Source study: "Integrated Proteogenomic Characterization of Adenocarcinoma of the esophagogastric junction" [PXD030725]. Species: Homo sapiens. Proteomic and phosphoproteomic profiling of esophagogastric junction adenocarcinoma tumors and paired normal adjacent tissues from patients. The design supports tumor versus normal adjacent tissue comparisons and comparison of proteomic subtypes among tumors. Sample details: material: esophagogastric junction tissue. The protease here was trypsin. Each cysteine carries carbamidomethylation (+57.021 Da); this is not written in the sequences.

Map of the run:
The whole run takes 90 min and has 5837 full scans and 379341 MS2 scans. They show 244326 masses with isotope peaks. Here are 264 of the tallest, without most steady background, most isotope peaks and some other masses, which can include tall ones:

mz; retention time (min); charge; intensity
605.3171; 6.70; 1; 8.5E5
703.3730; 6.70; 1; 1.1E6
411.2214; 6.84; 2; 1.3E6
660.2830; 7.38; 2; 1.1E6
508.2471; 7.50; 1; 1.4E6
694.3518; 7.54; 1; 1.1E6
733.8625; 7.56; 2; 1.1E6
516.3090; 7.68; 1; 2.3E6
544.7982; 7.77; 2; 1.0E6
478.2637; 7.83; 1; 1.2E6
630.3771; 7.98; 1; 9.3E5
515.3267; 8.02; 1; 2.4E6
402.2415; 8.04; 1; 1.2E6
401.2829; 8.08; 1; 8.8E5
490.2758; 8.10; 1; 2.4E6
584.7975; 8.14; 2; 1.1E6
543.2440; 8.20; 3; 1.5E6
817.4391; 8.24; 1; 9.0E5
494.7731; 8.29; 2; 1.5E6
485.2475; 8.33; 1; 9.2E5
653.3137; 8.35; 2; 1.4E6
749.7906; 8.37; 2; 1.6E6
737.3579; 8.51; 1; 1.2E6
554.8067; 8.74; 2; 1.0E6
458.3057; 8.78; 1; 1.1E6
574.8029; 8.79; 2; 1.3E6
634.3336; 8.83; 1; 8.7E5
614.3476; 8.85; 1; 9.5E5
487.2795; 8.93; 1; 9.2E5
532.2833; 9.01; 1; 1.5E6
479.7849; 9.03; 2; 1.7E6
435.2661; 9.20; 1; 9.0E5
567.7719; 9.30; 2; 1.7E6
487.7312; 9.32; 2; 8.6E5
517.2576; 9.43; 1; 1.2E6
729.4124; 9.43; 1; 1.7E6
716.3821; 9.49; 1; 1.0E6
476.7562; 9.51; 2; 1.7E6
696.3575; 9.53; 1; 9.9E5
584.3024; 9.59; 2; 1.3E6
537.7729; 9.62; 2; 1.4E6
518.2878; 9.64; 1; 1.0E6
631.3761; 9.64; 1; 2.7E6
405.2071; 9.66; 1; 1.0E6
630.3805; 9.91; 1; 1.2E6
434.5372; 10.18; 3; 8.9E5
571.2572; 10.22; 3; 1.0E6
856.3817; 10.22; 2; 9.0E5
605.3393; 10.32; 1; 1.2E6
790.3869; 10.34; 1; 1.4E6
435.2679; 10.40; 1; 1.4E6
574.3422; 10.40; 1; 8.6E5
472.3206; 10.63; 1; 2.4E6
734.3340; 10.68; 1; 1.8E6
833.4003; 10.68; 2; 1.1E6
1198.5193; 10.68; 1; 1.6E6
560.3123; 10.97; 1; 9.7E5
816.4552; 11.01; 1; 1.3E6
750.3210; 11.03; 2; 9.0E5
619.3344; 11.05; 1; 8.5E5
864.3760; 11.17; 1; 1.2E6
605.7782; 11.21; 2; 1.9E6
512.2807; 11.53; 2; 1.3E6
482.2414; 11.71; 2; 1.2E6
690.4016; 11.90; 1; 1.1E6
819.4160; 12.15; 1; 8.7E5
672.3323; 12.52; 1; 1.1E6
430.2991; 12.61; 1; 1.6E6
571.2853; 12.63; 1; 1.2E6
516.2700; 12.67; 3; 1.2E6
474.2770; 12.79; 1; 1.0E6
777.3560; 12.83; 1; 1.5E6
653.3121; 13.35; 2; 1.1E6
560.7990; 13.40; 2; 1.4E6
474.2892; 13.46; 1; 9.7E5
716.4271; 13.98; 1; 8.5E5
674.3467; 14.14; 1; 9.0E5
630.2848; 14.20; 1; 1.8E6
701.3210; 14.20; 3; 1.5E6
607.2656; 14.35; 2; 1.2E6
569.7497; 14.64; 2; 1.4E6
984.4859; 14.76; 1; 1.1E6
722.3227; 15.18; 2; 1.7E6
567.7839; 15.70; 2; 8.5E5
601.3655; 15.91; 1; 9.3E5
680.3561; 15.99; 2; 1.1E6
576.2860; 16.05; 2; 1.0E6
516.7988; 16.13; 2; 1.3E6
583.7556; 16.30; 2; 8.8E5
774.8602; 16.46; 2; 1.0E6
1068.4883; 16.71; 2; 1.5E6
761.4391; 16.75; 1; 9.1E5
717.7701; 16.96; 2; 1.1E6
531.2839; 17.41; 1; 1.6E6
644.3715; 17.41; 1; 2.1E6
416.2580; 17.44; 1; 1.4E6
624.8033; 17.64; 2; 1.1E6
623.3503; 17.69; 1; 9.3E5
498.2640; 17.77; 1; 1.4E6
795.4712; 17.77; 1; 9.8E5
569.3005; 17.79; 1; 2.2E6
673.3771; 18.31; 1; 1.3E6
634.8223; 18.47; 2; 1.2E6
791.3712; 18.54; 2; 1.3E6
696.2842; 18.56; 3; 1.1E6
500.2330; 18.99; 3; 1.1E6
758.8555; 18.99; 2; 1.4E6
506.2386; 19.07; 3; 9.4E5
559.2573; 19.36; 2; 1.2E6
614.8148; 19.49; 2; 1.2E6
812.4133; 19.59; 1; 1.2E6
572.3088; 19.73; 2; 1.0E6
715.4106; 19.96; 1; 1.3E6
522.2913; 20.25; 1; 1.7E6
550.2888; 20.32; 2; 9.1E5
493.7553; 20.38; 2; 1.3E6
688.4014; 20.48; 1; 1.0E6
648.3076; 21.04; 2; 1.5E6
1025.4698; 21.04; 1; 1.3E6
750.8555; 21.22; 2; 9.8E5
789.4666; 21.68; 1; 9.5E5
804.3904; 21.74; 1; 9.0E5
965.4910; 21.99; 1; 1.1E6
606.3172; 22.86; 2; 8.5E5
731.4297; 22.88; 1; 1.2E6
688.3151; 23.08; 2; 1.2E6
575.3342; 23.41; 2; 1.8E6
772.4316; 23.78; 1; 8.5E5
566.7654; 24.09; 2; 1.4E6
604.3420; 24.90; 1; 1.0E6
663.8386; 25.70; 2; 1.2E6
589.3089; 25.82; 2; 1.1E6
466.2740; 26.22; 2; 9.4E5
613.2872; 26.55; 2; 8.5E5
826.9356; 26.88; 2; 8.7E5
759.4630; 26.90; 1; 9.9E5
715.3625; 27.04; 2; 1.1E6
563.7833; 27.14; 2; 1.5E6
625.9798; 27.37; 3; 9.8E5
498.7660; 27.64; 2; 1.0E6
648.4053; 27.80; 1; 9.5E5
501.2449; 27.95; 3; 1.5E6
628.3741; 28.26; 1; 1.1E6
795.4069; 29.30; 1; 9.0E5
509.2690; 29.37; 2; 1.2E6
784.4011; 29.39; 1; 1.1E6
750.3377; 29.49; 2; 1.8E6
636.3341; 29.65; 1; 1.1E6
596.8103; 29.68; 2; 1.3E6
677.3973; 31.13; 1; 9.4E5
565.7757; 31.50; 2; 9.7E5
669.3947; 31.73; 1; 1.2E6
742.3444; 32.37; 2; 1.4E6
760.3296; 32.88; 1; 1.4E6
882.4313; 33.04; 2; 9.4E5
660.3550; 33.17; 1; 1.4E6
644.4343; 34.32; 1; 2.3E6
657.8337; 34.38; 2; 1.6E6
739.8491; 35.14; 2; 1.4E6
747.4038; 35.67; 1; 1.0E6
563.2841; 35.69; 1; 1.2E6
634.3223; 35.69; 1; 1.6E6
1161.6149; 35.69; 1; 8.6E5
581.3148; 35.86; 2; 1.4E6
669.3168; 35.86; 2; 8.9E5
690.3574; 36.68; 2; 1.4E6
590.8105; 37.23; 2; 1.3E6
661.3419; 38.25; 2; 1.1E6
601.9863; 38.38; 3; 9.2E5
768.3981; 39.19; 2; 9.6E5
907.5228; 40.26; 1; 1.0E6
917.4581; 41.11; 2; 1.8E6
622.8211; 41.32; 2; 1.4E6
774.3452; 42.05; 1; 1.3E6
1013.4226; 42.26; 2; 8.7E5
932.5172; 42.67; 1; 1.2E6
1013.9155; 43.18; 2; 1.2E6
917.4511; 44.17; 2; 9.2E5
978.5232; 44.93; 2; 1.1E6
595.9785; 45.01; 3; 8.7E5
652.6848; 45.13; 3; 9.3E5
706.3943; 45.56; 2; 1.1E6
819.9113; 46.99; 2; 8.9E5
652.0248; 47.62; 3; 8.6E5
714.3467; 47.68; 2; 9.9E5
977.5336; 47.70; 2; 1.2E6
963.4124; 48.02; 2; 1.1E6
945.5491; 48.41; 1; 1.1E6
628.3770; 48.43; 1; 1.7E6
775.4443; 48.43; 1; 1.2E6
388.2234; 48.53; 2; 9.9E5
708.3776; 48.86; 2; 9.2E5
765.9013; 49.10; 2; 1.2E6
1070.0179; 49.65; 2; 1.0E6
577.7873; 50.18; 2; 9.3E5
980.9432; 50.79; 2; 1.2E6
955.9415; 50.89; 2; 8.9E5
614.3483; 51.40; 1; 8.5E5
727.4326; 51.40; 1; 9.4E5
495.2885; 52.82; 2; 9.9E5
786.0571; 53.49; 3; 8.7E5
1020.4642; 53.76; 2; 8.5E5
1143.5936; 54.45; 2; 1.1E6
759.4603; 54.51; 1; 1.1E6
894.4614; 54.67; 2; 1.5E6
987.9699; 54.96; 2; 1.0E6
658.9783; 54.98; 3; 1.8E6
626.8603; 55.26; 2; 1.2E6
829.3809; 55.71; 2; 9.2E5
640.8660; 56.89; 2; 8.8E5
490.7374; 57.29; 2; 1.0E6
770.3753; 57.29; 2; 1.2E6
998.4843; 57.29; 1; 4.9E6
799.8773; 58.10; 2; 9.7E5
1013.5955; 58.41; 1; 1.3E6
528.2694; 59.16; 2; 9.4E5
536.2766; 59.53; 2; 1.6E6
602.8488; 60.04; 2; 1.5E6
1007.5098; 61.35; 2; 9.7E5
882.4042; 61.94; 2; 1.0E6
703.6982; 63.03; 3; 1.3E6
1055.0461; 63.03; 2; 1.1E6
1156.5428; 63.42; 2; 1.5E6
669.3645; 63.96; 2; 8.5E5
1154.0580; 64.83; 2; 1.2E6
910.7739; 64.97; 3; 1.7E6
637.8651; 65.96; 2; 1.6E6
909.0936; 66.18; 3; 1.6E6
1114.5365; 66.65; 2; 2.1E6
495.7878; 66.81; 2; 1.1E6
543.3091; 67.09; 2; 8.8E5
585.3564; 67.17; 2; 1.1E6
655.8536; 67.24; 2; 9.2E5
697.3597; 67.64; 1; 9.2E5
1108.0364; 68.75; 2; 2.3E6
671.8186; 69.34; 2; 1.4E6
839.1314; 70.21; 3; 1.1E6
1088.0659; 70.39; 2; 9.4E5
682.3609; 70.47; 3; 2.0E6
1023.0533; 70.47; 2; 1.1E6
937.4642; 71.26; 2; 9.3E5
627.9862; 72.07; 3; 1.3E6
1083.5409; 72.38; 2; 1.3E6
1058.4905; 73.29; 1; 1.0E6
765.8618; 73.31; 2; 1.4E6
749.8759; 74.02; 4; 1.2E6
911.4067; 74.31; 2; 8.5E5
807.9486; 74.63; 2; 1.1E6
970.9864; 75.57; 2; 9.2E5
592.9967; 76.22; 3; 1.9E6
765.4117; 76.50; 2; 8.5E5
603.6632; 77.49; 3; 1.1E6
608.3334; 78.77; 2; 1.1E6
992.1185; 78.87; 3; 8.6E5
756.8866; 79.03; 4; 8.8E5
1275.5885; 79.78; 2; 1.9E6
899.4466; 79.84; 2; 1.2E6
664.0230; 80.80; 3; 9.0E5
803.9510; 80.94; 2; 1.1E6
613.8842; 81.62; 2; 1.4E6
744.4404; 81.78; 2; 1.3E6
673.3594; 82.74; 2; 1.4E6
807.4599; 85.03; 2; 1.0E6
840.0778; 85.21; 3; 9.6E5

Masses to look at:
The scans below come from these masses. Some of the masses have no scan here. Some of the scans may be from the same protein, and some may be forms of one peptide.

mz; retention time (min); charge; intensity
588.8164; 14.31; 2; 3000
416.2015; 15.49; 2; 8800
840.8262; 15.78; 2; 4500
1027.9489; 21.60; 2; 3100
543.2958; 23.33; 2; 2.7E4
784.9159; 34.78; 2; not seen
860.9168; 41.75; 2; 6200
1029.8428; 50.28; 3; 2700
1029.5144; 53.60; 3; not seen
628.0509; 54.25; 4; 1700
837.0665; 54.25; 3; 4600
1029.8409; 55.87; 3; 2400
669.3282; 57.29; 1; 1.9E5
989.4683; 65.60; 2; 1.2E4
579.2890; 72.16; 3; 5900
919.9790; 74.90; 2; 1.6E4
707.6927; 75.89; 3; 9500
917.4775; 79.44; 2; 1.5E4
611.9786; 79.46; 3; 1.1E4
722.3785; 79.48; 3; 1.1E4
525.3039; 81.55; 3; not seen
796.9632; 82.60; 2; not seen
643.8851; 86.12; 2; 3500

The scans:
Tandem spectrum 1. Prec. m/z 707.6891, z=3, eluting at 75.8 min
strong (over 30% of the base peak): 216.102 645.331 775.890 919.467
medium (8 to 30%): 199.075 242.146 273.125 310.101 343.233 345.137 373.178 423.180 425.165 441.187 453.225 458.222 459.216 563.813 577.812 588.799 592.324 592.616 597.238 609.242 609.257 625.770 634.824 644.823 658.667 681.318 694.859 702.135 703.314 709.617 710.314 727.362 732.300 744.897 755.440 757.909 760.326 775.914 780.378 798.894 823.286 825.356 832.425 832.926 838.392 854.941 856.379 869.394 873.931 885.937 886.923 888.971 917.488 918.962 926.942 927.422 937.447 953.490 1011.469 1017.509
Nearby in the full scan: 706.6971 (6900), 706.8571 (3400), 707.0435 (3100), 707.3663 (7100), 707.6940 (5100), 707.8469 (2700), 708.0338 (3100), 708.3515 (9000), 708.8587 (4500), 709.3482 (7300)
Annotated peaks: 917.488 is y8, 727.362 is y14(2+), 775.890 is y15(2+), 832.425 is y16(2+), 888.971 is y17(2+), 953.490 is y18(2+), 345.137 is b3, 458.222 is b4, 199.075 is b2-NH3, 441.187 is b4-NH3, 832.926 is y16(2+) 13C
Ranked matches:
1) NTEILPPGSHTGFSGLHLPF (prob. 85%)
Protein: Serine/threonine-protein kinase MRCK beta (CDC42BPB, Q9Y5S2)

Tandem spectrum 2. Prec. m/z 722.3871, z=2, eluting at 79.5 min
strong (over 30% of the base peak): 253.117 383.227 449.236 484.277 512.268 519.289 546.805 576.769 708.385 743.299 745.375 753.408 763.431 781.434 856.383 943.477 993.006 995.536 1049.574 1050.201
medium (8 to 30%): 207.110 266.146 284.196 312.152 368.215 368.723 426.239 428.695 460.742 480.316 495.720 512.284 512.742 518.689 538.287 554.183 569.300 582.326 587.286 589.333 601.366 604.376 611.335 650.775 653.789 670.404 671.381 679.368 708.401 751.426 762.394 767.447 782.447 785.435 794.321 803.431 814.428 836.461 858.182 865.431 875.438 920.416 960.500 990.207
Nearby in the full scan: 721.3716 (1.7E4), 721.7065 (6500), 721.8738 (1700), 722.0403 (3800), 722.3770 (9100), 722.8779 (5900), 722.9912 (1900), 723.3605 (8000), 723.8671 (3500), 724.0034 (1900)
Annotated peaks: 253.117 is y2, 449.236 is y4, 762.394 is y7, 960.500 is y9, 484.277 is b4, 781.434 is b7, 995.536 is b9, 763.431 is b7-H2O
Ranked matches:
1) EIIQPTVVDPVSF (prob. 75%)
Protein: Methylenetetrahydrofolate reductase (NADPH) (MTHFR, P42898), if the peptide is right

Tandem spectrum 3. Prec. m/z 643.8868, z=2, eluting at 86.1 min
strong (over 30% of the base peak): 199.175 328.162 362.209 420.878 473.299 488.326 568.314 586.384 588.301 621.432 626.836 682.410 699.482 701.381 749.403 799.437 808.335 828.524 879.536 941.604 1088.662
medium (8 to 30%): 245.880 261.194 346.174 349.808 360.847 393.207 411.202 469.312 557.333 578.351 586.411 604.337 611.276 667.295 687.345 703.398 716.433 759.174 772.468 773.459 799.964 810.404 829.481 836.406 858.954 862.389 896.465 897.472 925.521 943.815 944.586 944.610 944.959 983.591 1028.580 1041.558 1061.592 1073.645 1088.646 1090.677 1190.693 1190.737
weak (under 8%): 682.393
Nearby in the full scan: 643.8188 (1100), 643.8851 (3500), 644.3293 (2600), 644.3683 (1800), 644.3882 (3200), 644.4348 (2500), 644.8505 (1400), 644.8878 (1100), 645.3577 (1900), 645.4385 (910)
Annotated peaks: 586.384 is y5, 699.482 is y6, 828.524 is y7, 941.604 is y8, 1088.662 is y9, 346.174 is b3, 588.301 is b5, 701.381 is b6, 469.312 is y4-H2O, 328.162 is b3-H2O, 896.465 is b8-H2O, 897.472 is b8-NH3
Ranked matches:
1) PTFLEIVNLLK (prob. 99%)
Protein: Insulin receptor (INSR, P06213)

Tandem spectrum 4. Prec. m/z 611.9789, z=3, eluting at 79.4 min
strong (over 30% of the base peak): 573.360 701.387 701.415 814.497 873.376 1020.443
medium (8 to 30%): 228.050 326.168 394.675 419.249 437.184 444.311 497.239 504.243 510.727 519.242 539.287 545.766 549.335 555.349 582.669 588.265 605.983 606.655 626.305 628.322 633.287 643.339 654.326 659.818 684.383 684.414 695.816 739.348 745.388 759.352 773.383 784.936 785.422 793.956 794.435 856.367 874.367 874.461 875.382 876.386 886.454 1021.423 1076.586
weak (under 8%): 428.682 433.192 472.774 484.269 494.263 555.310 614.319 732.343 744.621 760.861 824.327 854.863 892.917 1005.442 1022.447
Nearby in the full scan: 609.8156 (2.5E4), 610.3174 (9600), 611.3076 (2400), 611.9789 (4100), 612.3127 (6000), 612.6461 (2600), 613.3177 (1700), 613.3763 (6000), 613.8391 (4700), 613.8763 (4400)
Annotated peaks: 444.311 is y4, 573.360 is y5, 701.415 is y6, 814.497 is y7, 1076.586 is y9, 701.387 is y12(2+), 793.956 is y14(2+), 433.192 is b4, 873.376 is b8, 437.184 is b8(2+), 1020.443 is b9, 510.727 is b9(2+), 695.816 is b12(2+), 555.349 is y5-H2O, 684.383 is y6-NH3, 472.774 is y8-NH3(2+), 784.936 is y14-H2O(2+), 785.422 is y14-NH3(2+), 856.367 is b8-NH3, 428.682 is b8-NH3(2+), 605.983 is prec-H2O(3+), 326.168 is internal-PVE, 504.243 is internal-DFIQ, 588.265 is internal-PVEDF
Ranked matches:
1) SCGKPVEDFIQELLAK (prob. 99%)
Protein: Protein phosphatase 1 regulatory subunit 14A (PPP1R14A, Q96A00)

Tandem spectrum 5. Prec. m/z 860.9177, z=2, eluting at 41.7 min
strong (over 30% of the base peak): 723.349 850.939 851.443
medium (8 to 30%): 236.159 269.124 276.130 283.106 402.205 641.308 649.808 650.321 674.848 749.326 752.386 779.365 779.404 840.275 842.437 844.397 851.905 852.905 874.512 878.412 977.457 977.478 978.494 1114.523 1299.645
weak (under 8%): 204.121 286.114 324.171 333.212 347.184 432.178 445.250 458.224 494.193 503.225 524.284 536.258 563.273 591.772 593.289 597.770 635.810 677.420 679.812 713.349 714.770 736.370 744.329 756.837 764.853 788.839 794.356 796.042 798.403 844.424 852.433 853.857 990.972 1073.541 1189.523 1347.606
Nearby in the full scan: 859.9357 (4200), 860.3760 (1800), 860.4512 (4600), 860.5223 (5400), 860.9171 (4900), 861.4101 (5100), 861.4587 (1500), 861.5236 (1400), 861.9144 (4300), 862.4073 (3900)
Annotated peaks: 563.273 is y5, 878.412 is y8, 977.478 is y9, 1114.523 is y10, 649.808 is y12(2+), 723.349 is y13(2+), 276.130 is b2, 458.224 is y4-H2O, 641.308 is y12-NH3(2+), 503.225 is b4-NH3, 851.905 is prec-H2O(2+)
Ranked matches:
1) FQFPSHVTDVSEEAK (prob. 90%)
Protein: Serine/threonine-protein kinase MRCK beta (CDC42BPB, Q9Y5S2)

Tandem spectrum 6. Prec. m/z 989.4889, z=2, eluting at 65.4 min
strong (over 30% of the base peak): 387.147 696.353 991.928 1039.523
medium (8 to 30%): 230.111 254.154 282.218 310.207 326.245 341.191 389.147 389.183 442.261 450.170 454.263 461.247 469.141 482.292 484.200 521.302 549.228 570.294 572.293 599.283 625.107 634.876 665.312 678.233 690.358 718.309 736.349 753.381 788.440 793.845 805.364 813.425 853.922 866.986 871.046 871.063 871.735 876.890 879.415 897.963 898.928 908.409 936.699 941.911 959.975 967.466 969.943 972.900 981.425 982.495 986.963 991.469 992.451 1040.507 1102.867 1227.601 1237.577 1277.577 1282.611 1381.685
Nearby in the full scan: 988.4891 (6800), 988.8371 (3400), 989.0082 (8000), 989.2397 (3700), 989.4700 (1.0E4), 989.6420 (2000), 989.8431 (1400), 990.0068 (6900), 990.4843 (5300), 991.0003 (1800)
Annotated peaks: 521.302 is y4, 982.495 is y9, 1039.523 is y10, 1282.611 is y12, 1381.685 is y13, 853.922 is y16(2+), 387.147 is b4, 484.200 is b5, 696.353 is b7, 753.381 is b8, 1237.577 is b13
Ranked matches:
1) PSSDPIVGWGPSGGYVFQK (prob. 99%)
Protein: Methylenetetrahydrofolate reductase (NADPH) (MTHFR, P42898)

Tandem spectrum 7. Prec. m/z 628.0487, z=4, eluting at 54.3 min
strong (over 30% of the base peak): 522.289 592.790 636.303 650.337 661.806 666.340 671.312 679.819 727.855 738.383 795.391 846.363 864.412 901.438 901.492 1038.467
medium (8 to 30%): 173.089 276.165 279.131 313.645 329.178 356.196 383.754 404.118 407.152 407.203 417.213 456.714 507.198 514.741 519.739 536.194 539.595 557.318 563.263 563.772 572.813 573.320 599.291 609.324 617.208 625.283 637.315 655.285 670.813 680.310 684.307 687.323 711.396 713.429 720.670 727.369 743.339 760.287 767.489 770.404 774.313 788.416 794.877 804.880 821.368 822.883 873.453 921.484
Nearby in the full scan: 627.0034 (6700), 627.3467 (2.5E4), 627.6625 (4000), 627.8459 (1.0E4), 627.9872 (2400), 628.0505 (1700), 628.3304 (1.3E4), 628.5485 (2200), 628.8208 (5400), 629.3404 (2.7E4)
Annotated peaks: 522.289 is y4, 609.324 is y5, 666.340 is y6, 795.391 is y7, 1038.467 is y10, 519.739 is y10(2+), 804.880 is y15(2+), 625.283 is b5, 738.383 is b6, 901.438 is b7, 592.790 is b9(2+), 636.303 is b10(2+), 679.819 is b11(2+), 670.813 is b11-H2O(2+), 671.312 is b11-NH3(2+), 727.855 is b12-NH3(2+), 407.152 is internal-GSFD
Ranked matches:
1) NHHVHLYPWSSLDGAEGSFDIK (prob. 99%)
Protein: Serine/threonine-protein kinase MRCK beta (CDC42BPB, Q9Y5S2)

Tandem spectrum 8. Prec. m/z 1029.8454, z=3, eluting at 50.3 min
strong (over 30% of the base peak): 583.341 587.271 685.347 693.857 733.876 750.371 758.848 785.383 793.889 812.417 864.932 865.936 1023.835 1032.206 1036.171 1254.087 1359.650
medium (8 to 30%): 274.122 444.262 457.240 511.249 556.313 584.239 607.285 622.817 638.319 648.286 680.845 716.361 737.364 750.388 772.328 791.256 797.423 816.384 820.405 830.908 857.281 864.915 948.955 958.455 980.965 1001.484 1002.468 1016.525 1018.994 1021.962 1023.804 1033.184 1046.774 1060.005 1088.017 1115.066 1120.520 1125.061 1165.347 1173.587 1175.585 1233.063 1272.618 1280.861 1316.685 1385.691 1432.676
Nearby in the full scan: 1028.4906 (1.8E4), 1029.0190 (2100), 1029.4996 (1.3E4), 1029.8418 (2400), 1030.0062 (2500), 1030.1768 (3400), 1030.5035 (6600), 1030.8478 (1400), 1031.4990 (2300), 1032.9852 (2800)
Annotated peaks: 583.341 is y5, 1173.587 is y11, 622.817 is y12(2+), 1359.650 is y13, 587.271 is b13(2+), 1272.618 is b14, 1385.691 is b15, 750.371 is b16(2+), 793.889 is b17(2+), 864.932 is b19(2+), 1001.484 is b22(2+), 785.383 is b17-NH3(2+), 820.405 is b18-H2O(2+), 948.955 is b21-H2O(2+), 1023.835 is prec-H2O(3+)
Ranked matches:
1) VGGTKPAGGDFGEVLNSAAN(deam)ASATTTEPLPEK (prob. 65%)
2) VGGTKPAGGDFGEVLNSAANASATTTEPLPEK selected as M+1 (prob. 20%)
The extra dalton could be deamidation or an isotope peak.
Protein: Tumor protein D52 (TPD52, P55327)

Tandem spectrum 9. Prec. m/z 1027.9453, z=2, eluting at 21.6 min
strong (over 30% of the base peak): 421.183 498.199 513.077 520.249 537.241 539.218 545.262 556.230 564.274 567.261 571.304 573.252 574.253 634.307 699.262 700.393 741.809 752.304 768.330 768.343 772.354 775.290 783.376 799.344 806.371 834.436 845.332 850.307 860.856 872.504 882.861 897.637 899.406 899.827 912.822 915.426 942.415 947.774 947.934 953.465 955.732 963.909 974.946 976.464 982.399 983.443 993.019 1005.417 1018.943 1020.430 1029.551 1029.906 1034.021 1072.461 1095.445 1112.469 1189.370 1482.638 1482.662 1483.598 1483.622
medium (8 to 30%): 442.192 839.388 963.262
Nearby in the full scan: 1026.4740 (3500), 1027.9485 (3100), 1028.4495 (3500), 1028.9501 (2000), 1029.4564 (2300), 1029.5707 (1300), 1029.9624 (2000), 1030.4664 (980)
Annotated peaks: 537.241 is y5, 768.343 is y8, 839.388 is y9, 983.443 is y11, 1112.469 is y12, 1482.638 is y15, 741.809 is y15(2+), 942.415 is y19(2+), 573.252 is b6, 1072.461 is b10, 1095.445 is y12-NH3, 442.192 is b5-NH3, 556.230 is b6-NH3, 1018.943 is prec-H2O(2+)
Ranked matches:
1) GNSSLNPCLEGSASSGSESSK (prob. 90%)
Protein: Methylenetetrahydrofolate reductase (NADPH) (MTHFR, P42898)

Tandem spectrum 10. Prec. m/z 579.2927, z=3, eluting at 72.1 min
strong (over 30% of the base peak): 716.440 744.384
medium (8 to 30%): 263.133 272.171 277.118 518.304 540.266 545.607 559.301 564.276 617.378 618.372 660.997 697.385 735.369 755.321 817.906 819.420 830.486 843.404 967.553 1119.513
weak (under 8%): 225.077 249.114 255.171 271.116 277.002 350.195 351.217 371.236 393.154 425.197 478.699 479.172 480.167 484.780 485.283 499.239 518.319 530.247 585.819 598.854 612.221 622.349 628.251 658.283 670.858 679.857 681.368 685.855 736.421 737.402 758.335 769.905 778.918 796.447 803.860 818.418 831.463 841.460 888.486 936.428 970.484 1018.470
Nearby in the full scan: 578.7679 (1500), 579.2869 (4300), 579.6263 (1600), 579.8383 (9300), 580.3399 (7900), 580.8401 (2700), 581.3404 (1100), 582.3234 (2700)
Annotated peaks: 272.171 is y2, 371.236 is y3, 518.304 is y4, 617.378 is y5, 716.440 is y6, 830.486 is y7, 967.553 is y8, 622.349 is y10(2+), 679.857 is y11(2+), 744.384 is y12(2+), 817.906 is y13(2+), 1119.513 is b9, 670.858 is y11-H2O(2+), 735.369 is y12-H2O(2+), 277.118 is internal-FE
Ranked matches:
1) TFEDYLHNVVFVPR (prob. 99%)
Protein: Insulin receptor (INSR, P06213)

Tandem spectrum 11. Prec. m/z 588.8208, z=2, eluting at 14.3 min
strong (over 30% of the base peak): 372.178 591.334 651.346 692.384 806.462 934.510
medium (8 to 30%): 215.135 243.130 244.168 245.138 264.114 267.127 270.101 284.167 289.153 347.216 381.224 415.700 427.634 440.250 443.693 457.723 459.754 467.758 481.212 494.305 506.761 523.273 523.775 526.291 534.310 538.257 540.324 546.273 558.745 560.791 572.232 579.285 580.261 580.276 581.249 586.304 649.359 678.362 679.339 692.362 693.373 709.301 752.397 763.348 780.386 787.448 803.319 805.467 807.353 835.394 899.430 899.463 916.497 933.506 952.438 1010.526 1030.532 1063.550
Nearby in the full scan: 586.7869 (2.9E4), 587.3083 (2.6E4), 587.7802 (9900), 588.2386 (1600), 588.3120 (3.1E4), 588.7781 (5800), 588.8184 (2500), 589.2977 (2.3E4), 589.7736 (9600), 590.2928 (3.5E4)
Annotated peaks: 284.167 is y2, 534.310 is y4, 591.334 is y5, 692.384 is y6, 805.467 is y7, 934.510 is y8, 467.758 is y8(2+), 1063.550 is y9, 243.130 is b2, 372.178 is b3, 586.304 is b5, 780.386 is b7, 1030.532 is b9, 787.448 is y7-H2O, 916.497 is y8-H2O, 523.273 is y9-H2O(2+), 523.775 is y9-NH3(2+), 506.761 is b9-H2O(2+), 752.397 is a7
Ranked matches:
1) LEEITGHLHK (prob. 99%)
Protein: Methylenetetrahydrofolate reductase (NADPH) (MTHFR, P42898)

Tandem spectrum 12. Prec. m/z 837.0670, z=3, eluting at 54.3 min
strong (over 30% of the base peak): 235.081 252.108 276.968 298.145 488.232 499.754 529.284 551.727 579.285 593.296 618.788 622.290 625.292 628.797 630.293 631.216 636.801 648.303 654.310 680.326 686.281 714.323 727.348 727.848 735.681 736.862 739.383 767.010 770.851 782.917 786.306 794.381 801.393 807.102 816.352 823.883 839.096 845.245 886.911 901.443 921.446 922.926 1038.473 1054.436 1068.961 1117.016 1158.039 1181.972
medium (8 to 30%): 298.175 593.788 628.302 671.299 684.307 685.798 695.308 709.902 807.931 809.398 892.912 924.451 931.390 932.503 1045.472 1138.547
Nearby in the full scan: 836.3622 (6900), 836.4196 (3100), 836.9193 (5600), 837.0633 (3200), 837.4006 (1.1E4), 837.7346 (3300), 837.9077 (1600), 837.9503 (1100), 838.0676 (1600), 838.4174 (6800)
Same neutral mass as scan 7, at another charge and at about the same time. The peaks in common include that scan's b5, b7 and y10.
Annotated peaks: 1038.473 is y10, 252.108 is b2, 488.232 is b4, 625.292 is b5, 901.443 is b7, 499.754 is b8(2+), 654.310 is y13-H2O(2+), 235.081 is b2-NH3, 671.299 is b11-NH3(2+), 727.348 is b12-H2O(2+), 727.848 is b12-NH3(2+)
Ranked matches:
1) NHHVHLYPWSSLDGAEGSFDIK (prob. 90%)
Protein: Serine/threonine-protein kinase MRCK beta (CDC42BPB, Q9Y5S2)

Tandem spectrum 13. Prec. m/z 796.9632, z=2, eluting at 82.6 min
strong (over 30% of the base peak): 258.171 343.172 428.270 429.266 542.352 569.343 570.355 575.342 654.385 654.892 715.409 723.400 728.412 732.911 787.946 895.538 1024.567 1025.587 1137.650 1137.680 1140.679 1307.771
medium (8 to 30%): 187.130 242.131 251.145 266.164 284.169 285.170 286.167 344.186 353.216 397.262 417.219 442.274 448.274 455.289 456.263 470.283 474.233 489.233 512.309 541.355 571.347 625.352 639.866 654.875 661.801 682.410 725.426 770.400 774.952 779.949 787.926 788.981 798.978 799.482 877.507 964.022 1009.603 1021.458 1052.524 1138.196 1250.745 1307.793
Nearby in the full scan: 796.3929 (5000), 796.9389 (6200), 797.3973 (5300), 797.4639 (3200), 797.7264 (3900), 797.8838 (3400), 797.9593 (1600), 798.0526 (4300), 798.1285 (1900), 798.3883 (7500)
Annotated peaks: 284.169 is y2, 397.262 is y3, 725.426 is y6, 895.538 is y8, 448.274 is y8(2+), 1024.567 is y9, 1137.650 is y10, 1250.745 is y11, 1307.771 is y12, 654.385 is y12(2+), 343.172 is b3, 456.263 is b4, 569.343 is b5, 715.409 is b13-NH3(2+), 787.946 is prec-H2O(2+), 654.892 is y12(2+) 13C
Ranked matches:
1) WVGILEGLQSILHK (prob. 99%)
Protein: Serine/threonine-protein kinase MRCK beta (CDC42BPB, Q9Y5S2)

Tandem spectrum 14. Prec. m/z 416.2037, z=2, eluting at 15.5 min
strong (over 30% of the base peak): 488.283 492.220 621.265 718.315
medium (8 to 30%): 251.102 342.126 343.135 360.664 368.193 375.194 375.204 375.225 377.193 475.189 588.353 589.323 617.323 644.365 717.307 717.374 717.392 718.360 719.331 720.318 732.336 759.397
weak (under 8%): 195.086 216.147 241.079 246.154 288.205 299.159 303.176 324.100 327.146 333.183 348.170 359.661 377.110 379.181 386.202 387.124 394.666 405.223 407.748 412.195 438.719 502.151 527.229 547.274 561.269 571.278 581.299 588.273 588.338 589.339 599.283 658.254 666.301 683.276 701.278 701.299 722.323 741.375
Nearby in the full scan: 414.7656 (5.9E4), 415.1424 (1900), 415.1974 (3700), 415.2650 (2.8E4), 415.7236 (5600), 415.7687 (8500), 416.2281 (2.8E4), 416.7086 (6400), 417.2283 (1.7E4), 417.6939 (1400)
Annotated peaks: 246.154 is y2, 377.193 is y3, 492.220 is y4, 621.265 is y5, 718.315 is y6, 359.661 is y6(2+), 475.189 is y4-NH3, 342.126 is internal-PED
Ranked matches:
1) LPEDMAR (prob. 98%)
Protein: Serine/threonine-protein kinase MRCK beta (CDC42BPB, Q9Y5S2) (or a close relative)

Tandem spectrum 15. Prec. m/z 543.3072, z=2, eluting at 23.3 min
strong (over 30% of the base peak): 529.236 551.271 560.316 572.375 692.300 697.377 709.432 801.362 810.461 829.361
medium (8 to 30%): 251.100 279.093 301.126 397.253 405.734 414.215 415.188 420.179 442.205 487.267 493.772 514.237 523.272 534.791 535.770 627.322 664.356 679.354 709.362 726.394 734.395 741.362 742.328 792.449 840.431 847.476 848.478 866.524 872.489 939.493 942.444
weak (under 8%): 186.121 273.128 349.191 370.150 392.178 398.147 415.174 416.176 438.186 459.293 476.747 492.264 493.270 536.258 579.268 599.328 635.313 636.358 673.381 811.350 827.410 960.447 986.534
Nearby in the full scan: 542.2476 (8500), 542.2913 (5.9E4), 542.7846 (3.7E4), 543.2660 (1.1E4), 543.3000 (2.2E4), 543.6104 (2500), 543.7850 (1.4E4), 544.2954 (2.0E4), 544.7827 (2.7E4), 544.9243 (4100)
Annotated peaks: 459.293 is y4, 572.375 is y5, 709.432 is y6, 872.489 is y7, 986.534 is y8, 493.772 is y8(2+), 514.237 is b4, 627.322 is b5, 726.394 is b6, 840.431 is b7, 939.493 is b8, 709.362 is b6-NH3, 186.121 is a2, 349.191 is a3, 599.328 is a5, 534.791 is prec-NH3(2+)
Ranked matches:
1) VNYHLVNVK (prob. 99%)
Protein: Methylenetetrahydrofolate reductase (NADPH) (MTHFR, P42898)

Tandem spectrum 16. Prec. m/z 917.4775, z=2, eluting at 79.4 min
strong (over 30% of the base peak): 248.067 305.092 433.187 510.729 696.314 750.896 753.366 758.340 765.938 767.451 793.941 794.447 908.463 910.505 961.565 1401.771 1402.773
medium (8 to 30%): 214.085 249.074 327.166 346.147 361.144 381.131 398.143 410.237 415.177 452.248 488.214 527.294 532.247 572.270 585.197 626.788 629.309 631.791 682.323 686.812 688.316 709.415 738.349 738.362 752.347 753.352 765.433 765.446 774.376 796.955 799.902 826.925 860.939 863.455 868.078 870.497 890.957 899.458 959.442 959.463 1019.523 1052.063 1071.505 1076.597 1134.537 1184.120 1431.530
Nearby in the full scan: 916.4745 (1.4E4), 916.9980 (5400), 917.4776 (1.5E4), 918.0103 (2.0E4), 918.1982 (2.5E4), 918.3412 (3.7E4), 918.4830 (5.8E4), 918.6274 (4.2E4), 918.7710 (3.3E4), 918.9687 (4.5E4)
Same neutral mass as scan 4, in a different charge state and at about the same time. Recurring here: that scan's b4, b9(2+), y9 and y14(2+).
Annotated peaks: 961.565 is y8, 1076.597 is y9, 1401.771 is y12, 765.433 is y13(2+), 793.941 is y14(2+), 248.067 is b2, 305.092 is b3, 433.187 is b4, 629.309 is b6, 758.340 is b7, 510.729 is b9(2+), 752.347 is b13(2+), 415.177 is b4-H2O, 686.812 is b12-H2O(2+), 799.902 is b14-H2O(2+), 908.463 is prec-H2O(2+), 765.938 is y13(2+) 13C, 794.447 is y14(2+) 13C, 1402.773 is y12 13C
Ranked matches:
1) SCGKPVEDFIQELLAK (prob. 99%)
Protein: Protein phosphatase 1 regulatory subunit 14A (PPP1R14A, Q96A00)

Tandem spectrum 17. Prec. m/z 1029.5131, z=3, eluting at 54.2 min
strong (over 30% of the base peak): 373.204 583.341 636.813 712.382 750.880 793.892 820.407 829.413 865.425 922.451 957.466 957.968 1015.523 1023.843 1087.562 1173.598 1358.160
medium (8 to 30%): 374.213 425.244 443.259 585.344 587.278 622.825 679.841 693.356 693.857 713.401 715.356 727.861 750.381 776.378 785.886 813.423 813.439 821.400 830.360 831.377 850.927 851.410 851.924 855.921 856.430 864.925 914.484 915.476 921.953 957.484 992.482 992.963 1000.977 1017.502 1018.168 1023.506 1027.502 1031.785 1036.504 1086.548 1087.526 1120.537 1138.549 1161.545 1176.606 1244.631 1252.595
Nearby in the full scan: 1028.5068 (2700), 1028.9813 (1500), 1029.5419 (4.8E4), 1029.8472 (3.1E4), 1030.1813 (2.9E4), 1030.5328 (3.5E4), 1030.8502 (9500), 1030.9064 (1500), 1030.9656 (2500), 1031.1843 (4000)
Annotated peaks: 373.204 is y3, 583.341 is y5, 712.382 is y6, 813.439 is y7, 914.484 is y8, 1015.523 is y9, 1086.548 is y10, 1173.598 is y11, 1244.631 is y12, 622.825 is y12(2+), 679.841 is y13(2+), 715.356 is y14(2+), 750.880 is y15(2+), 851.410 is y17(2+), 957.484 is y19(2+), 443.259 is b5, 587.278 is b13(2+), 636.813 is b14(2+), 693.356 is b15(2+), 750.381 is b16(2+), 793.892 is b17(2+), 829.413 is b18(2+), 864.925 is b19(2+), 921.953 is b20(2+), 957.466 is b21(2+), 1000.977 is b22(2+), 1036.504 is b23(2+), 1252.595 is b27(2+), 785.886 is y16-NH3(2+), 425.244 is b5-H2O, 820.407 is b18-H2O(2+), 855.921 is b19-H2O(2+), 856.430 is b19-NH3(2+), 992.482 is b22-NH3(2+), 1023.506 is prec-H2O(3+), 1023.843 is prec-NH3(3+), 865.425 is b19(2+) 13C, 922.451 is b20(2+) 13C
Ranked matches:
1) VGGTKPAGGDFGEVLNSAANASATTTEPLPEK (prob. 99%)
Protein: Tumor protein D52 (TPD52, P55327)

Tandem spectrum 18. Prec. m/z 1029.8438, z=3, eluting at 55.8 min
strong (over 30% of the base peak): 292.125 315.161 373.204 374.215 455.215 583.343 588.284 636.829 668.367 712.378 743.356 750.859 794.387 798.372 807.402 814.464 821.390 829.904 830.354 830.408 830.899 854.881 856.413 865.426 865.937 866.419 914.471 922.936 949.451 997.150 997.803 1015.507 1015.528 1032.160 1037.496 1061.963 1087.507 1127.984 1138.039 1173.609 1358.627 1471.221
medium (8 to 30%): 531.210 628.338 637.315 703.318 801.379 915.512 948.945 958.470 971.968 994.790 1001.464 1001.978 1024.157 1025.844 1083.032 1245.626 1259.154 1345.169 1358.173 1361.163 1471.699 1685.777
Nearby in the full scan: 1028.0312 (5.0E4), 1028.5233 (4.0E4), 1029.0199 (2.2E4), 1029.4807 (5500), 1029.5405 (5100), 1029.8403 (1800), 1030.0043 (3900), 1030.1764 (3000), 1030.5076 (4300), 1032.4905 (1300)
Against scan 17, the neutral mass is about 0.99 Da heavier. Shared peaks include scan 17's y3, y5, y6, y8, y9 and y11. Shifted by that mass, divided by the ion's charge: that scan's b16(2+) to 750.859, b17(2+) to 794.387, b18(2+) to 829.904, b19(2+) to 865.426, b22(2+) to 1001.464.
Annotated peaks: 373.204 is y3, 583.343 is y5, 712.378 is y6, 914.471 is y8, 1015.528 is y9, 1173.609 is y11, 315.161 is b4, 668.367 is b8, 750.859 is b16(2+), 794.387 is b17(2+), 829.904 is b18(2+), 865.426 is b19(2+), 1001.464 is b22(2+), 1087.507 is b24(2+), 1138.039 is b25(2+), 1358.173 is b29(2+), 1471.221 is b31(2+), 1685.777 is y17-NH3, 821.390 is b18-NH3(2+), 856.413 is b19-H2O(2+), 948.945 is b21-H2O(2+), 949.451 is b21-NH3(2+), 1024.157 is prec-NH3(3+), 830.408 is b18(2+) 13C
Ranked matches:
1) VGGTKPAGGDFGEVLN(deam)SAANASATTTEPLPEK (prob. 80%)
Protein: Tumor protein D52 (TPD52, P55327), if the peptide is right

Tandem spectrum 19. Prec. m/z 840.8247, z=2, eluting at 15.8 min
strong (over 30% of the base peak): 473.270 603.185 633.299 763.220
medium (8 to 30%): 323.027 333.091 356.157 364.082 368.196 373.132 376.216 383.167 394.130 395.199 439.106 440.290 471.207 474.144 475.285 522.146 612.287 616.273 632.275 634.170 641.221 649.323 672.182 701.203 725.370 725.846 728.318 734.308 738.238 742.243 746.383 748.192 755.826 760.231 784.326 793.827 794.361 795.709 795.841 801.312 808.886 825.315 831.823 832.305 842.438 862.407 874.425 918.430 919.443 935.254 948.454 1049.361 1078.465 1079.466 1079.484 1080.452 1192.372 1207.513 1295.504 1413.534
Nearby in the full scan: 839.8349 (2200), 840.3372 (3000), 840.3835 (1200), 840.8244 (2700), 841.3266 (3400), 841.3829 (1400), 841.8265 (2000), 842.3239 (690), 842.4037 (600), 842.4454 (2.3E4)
Annotated peaks: 376.216 is y4, 473.270 is y5, 633.299 is y6, 746.383 is y7, 918.430 is y9, 1078.465 is y10, 1207.513 is y11, 474.144 is b4, 603.185 is b5, 763.220 is b6, 935.254 is b8, 616.273 is y6-NH3, 831.823 is prec-H2O(2+), 832.305 is prec-NH3(2+), 373.132 is internal-NEE, 1079.466 is y10 13C
Ranked matches:
1) DDNEECGDICPGTAK (prob. 99%)
Protein: Insulin receptor (INSR, P06213)

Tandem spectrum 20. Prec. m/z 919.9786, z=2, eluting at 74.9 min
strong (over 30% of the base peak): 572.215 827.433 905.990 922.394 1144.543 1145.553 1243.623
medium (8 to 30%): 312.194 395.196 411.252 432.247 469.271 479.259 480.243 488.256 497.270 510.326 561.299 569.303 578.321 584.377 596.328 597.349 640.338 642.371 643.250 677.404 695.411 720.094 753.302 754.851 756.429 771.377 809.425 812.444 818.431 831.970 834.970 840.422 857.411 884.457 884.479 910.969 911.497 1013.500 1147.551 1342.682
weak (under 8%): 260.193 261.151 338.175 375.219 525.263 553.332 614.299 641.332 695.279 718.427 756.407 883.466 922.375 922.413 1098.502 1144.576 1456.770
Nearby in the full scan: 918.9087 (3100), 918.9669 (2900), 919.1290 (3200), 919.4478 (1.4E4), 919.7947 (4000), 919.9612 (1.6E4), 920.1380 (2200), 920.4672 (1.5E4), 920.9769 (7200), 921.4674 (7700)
Annotated peaks: 260.193 is y2, 375.219 is y3, 432.247 is y4, 569.303 is y5, 640.338 is y6, 771.377 is y7, 884.457 is y8, 1013.500 is y9, 1144.543 is y10, 1243.623 is y11, 1342.682 is y12, 827.433 is y15(2+), 497.270 is b5, 596.328 is b6, 695.411 is b7, 818.431 is y15-H2O(2+), 479.259 is b5-H2O, 480.243 is b5-NH3, 578.321 is b6-H2O, 677.404 is b7-H2O, 809.425 is b8-NH3, 469.271 is a5, 910.969 is prec-H2O(2+), 510.326 is internal-PTLVV, 1145.553 is y10 13C
Ranked matches:
1) GQPTLVVMELMAHGDLK (prob. 99%)
Protein: Insulin receptor (INSR, P06213)

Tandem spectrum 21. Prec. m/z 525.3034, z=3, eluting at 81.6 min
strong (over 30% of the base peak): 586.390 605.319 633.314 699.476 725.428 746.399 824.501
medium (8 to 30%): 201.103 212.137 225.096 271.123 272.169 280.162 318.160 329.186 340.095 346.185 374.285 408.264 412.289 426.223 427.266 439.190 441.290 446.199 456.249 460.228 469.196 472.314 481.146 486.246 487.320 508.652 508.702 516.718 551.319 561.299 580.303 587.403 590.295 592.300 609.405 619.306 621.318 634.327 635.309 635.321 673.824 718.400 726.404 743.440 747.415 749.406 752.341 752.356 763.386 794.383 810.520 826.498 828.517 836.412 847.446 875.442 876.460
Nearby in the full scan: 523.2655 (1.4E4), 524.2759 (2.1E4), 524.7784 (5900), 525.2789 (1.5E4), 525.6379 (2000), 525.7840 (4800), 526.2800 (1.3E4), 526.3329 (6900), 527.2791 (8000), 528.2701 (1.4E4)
Compared with scan 3, the neutral mass is about 287.13 Da heavier. The peaks in common include that scan's y5, y6 and y7. Shifted by that mass: scan 3's b3 to 633.314 (b5 here), b5 to 875.442 (b7 here).
Annotated peaks: 487.320 is y4, 586.390 is y5, 699.476 is y6, 828.517 is y7, 486.246 is b4, 633.314 is b5, 746.399 is b6, 875.442 is b7, 271.123 is b2-NH3, 605.319 is a5, 718.400 is a6, 847.446 is a7
Ranked matches:
1) MRPTFLEIVNLLK (prob. 99%)
Protein: Insulin receptor (INSR, P06213)

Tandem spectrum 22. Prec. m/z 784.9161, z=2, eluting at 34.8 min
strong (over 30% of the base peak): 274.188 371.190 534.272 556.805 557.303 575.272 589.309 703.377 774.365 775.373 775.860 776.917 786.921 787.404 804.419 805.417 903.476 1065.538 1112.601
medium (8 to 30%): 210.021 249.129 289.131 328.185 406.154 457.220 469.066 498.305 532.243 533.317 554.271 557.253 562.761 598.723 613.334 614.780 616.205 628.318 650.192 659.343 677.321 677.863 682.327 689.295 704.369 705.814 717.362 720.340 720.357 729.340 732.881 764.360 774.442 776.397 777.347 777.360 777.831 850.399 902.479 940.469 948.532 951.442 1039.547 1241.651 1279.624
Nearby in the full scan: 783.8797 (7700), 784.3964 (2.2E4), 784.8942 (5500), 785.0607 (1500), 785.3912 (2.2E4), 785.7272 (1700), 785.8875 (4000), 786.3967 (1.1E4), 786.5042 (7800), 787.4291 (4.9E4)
Annotated peaks: 659.343 is y6, 774.365 is y7, 902.479 is y8, 1112.601 is y10, 556.805 is y10(2+), 1241.651 is y11, 677.863 is y12(2+), 328.185 is b3, 457.220 is b4, 554.271 is b5, 776.397 is prec-NH3(2+), 557.303 is y10(2+) 13C
Ranked matches:
1) DVIEPIKDNDAAIR (prob. 90%)
Protein: Methylenetetrahydrofolate reductase (NADPH) (MTHFR, P42898)

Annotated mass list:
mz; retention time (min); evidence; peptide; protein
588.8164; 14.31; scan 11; LEEITGHLHK; MTHFR
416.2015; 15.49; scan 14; LPEDMAR; CDC42BPB (or a close relative)
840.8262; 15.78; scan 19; DDNEECGDICPGTAK; INSR
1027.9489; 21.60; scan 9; GNSSLNPCLEGSASSGSESSK; MTHFR
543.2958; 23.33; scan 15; VNYHLVNVK; MTHFR
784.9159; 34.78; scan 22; DVIEPIKDNDAAIR; MTHFR
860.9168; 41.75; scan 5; FQFPSHVTDVSEEAK; CDC42BPB
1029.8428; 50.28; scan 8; VGGTKPAGGDFGEVLNSAAN(deam)ASATTTEPLPEK (uncertain); TPD52
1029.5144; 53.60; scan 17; VGGTKPAGGDFGEVLNSAANASATTTEPLPEK; TPD52
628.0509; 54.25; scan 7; NHHVHLYPWSSLDGAEGSFDIK; CDC42BPB
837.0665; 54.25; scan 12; NHHVHLYPWSSLDGAEGSFDIK; CDC42BPB
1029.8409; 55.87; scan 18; VGGTKPAGGDFGEVLN(deam)SAANASATTTEPLPEK (uncertain); TPD52, if the peptide is right
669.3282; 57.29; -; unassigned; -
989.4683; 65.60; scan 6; PSSDPIVGWGPSGGYVFQK; MTHFR
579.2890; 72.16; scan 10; TFEDYLHNVVFVPR; INSR
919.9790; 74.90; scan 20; GQPTLVVMELMAHGDLK; INSR
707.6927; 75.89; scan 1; NTEILPPGSHTGFSGLHLPF; CDC42BPB
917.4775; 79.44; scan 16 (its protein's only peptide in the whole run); SCGKPVEDFIQELLAK; PPP1R14A (rests on one peptide)
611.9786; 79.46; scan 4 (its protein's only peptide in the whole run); SCGKPVEDFIQELLAK; PPP1R14A (rests on one peptide)
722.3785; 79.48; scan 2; EIIQPTVVDPVSF (uncertain); MTHFR, if the peptide is right
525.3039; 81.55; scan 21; MRPTFLEIVNLLK; INSR
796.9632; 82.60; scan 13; WVGILEGLQSILHK; CDC42BPB
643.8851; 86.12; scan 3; PTFLEIVNLLK; INSR

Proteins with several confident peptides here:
- Scans 1, 5, 7, 12, 13 and 14: 5 peptides of Serine/threonine-protein kinase MRCK beta (CDC42BPB, Q9Y5S2). These scans cover residues 172-178, 300-314, 379-398, 1205-1218 and 1300-1321 of its 1711 residues. 1 of the peptides could also come from a close relative.
- Scans 3, 10, 19, 20 and 21: 5 peptides of Insulin receptor (INSR, P06213). These scans cover residues 177-191, 731-744, 1096-1112 and 1279-1291 of its 1382 residues.
- Scans 6, 9, 11, 15 and 22: 5 peptides of Methylenetetrahydrofolate reductase (NADPH) (MTHFR, P42898). These scans cover residues 7-27, 135-144, 282-295, 492-510 and 536-544 of its 656 residues. Scan 2 may belong here too.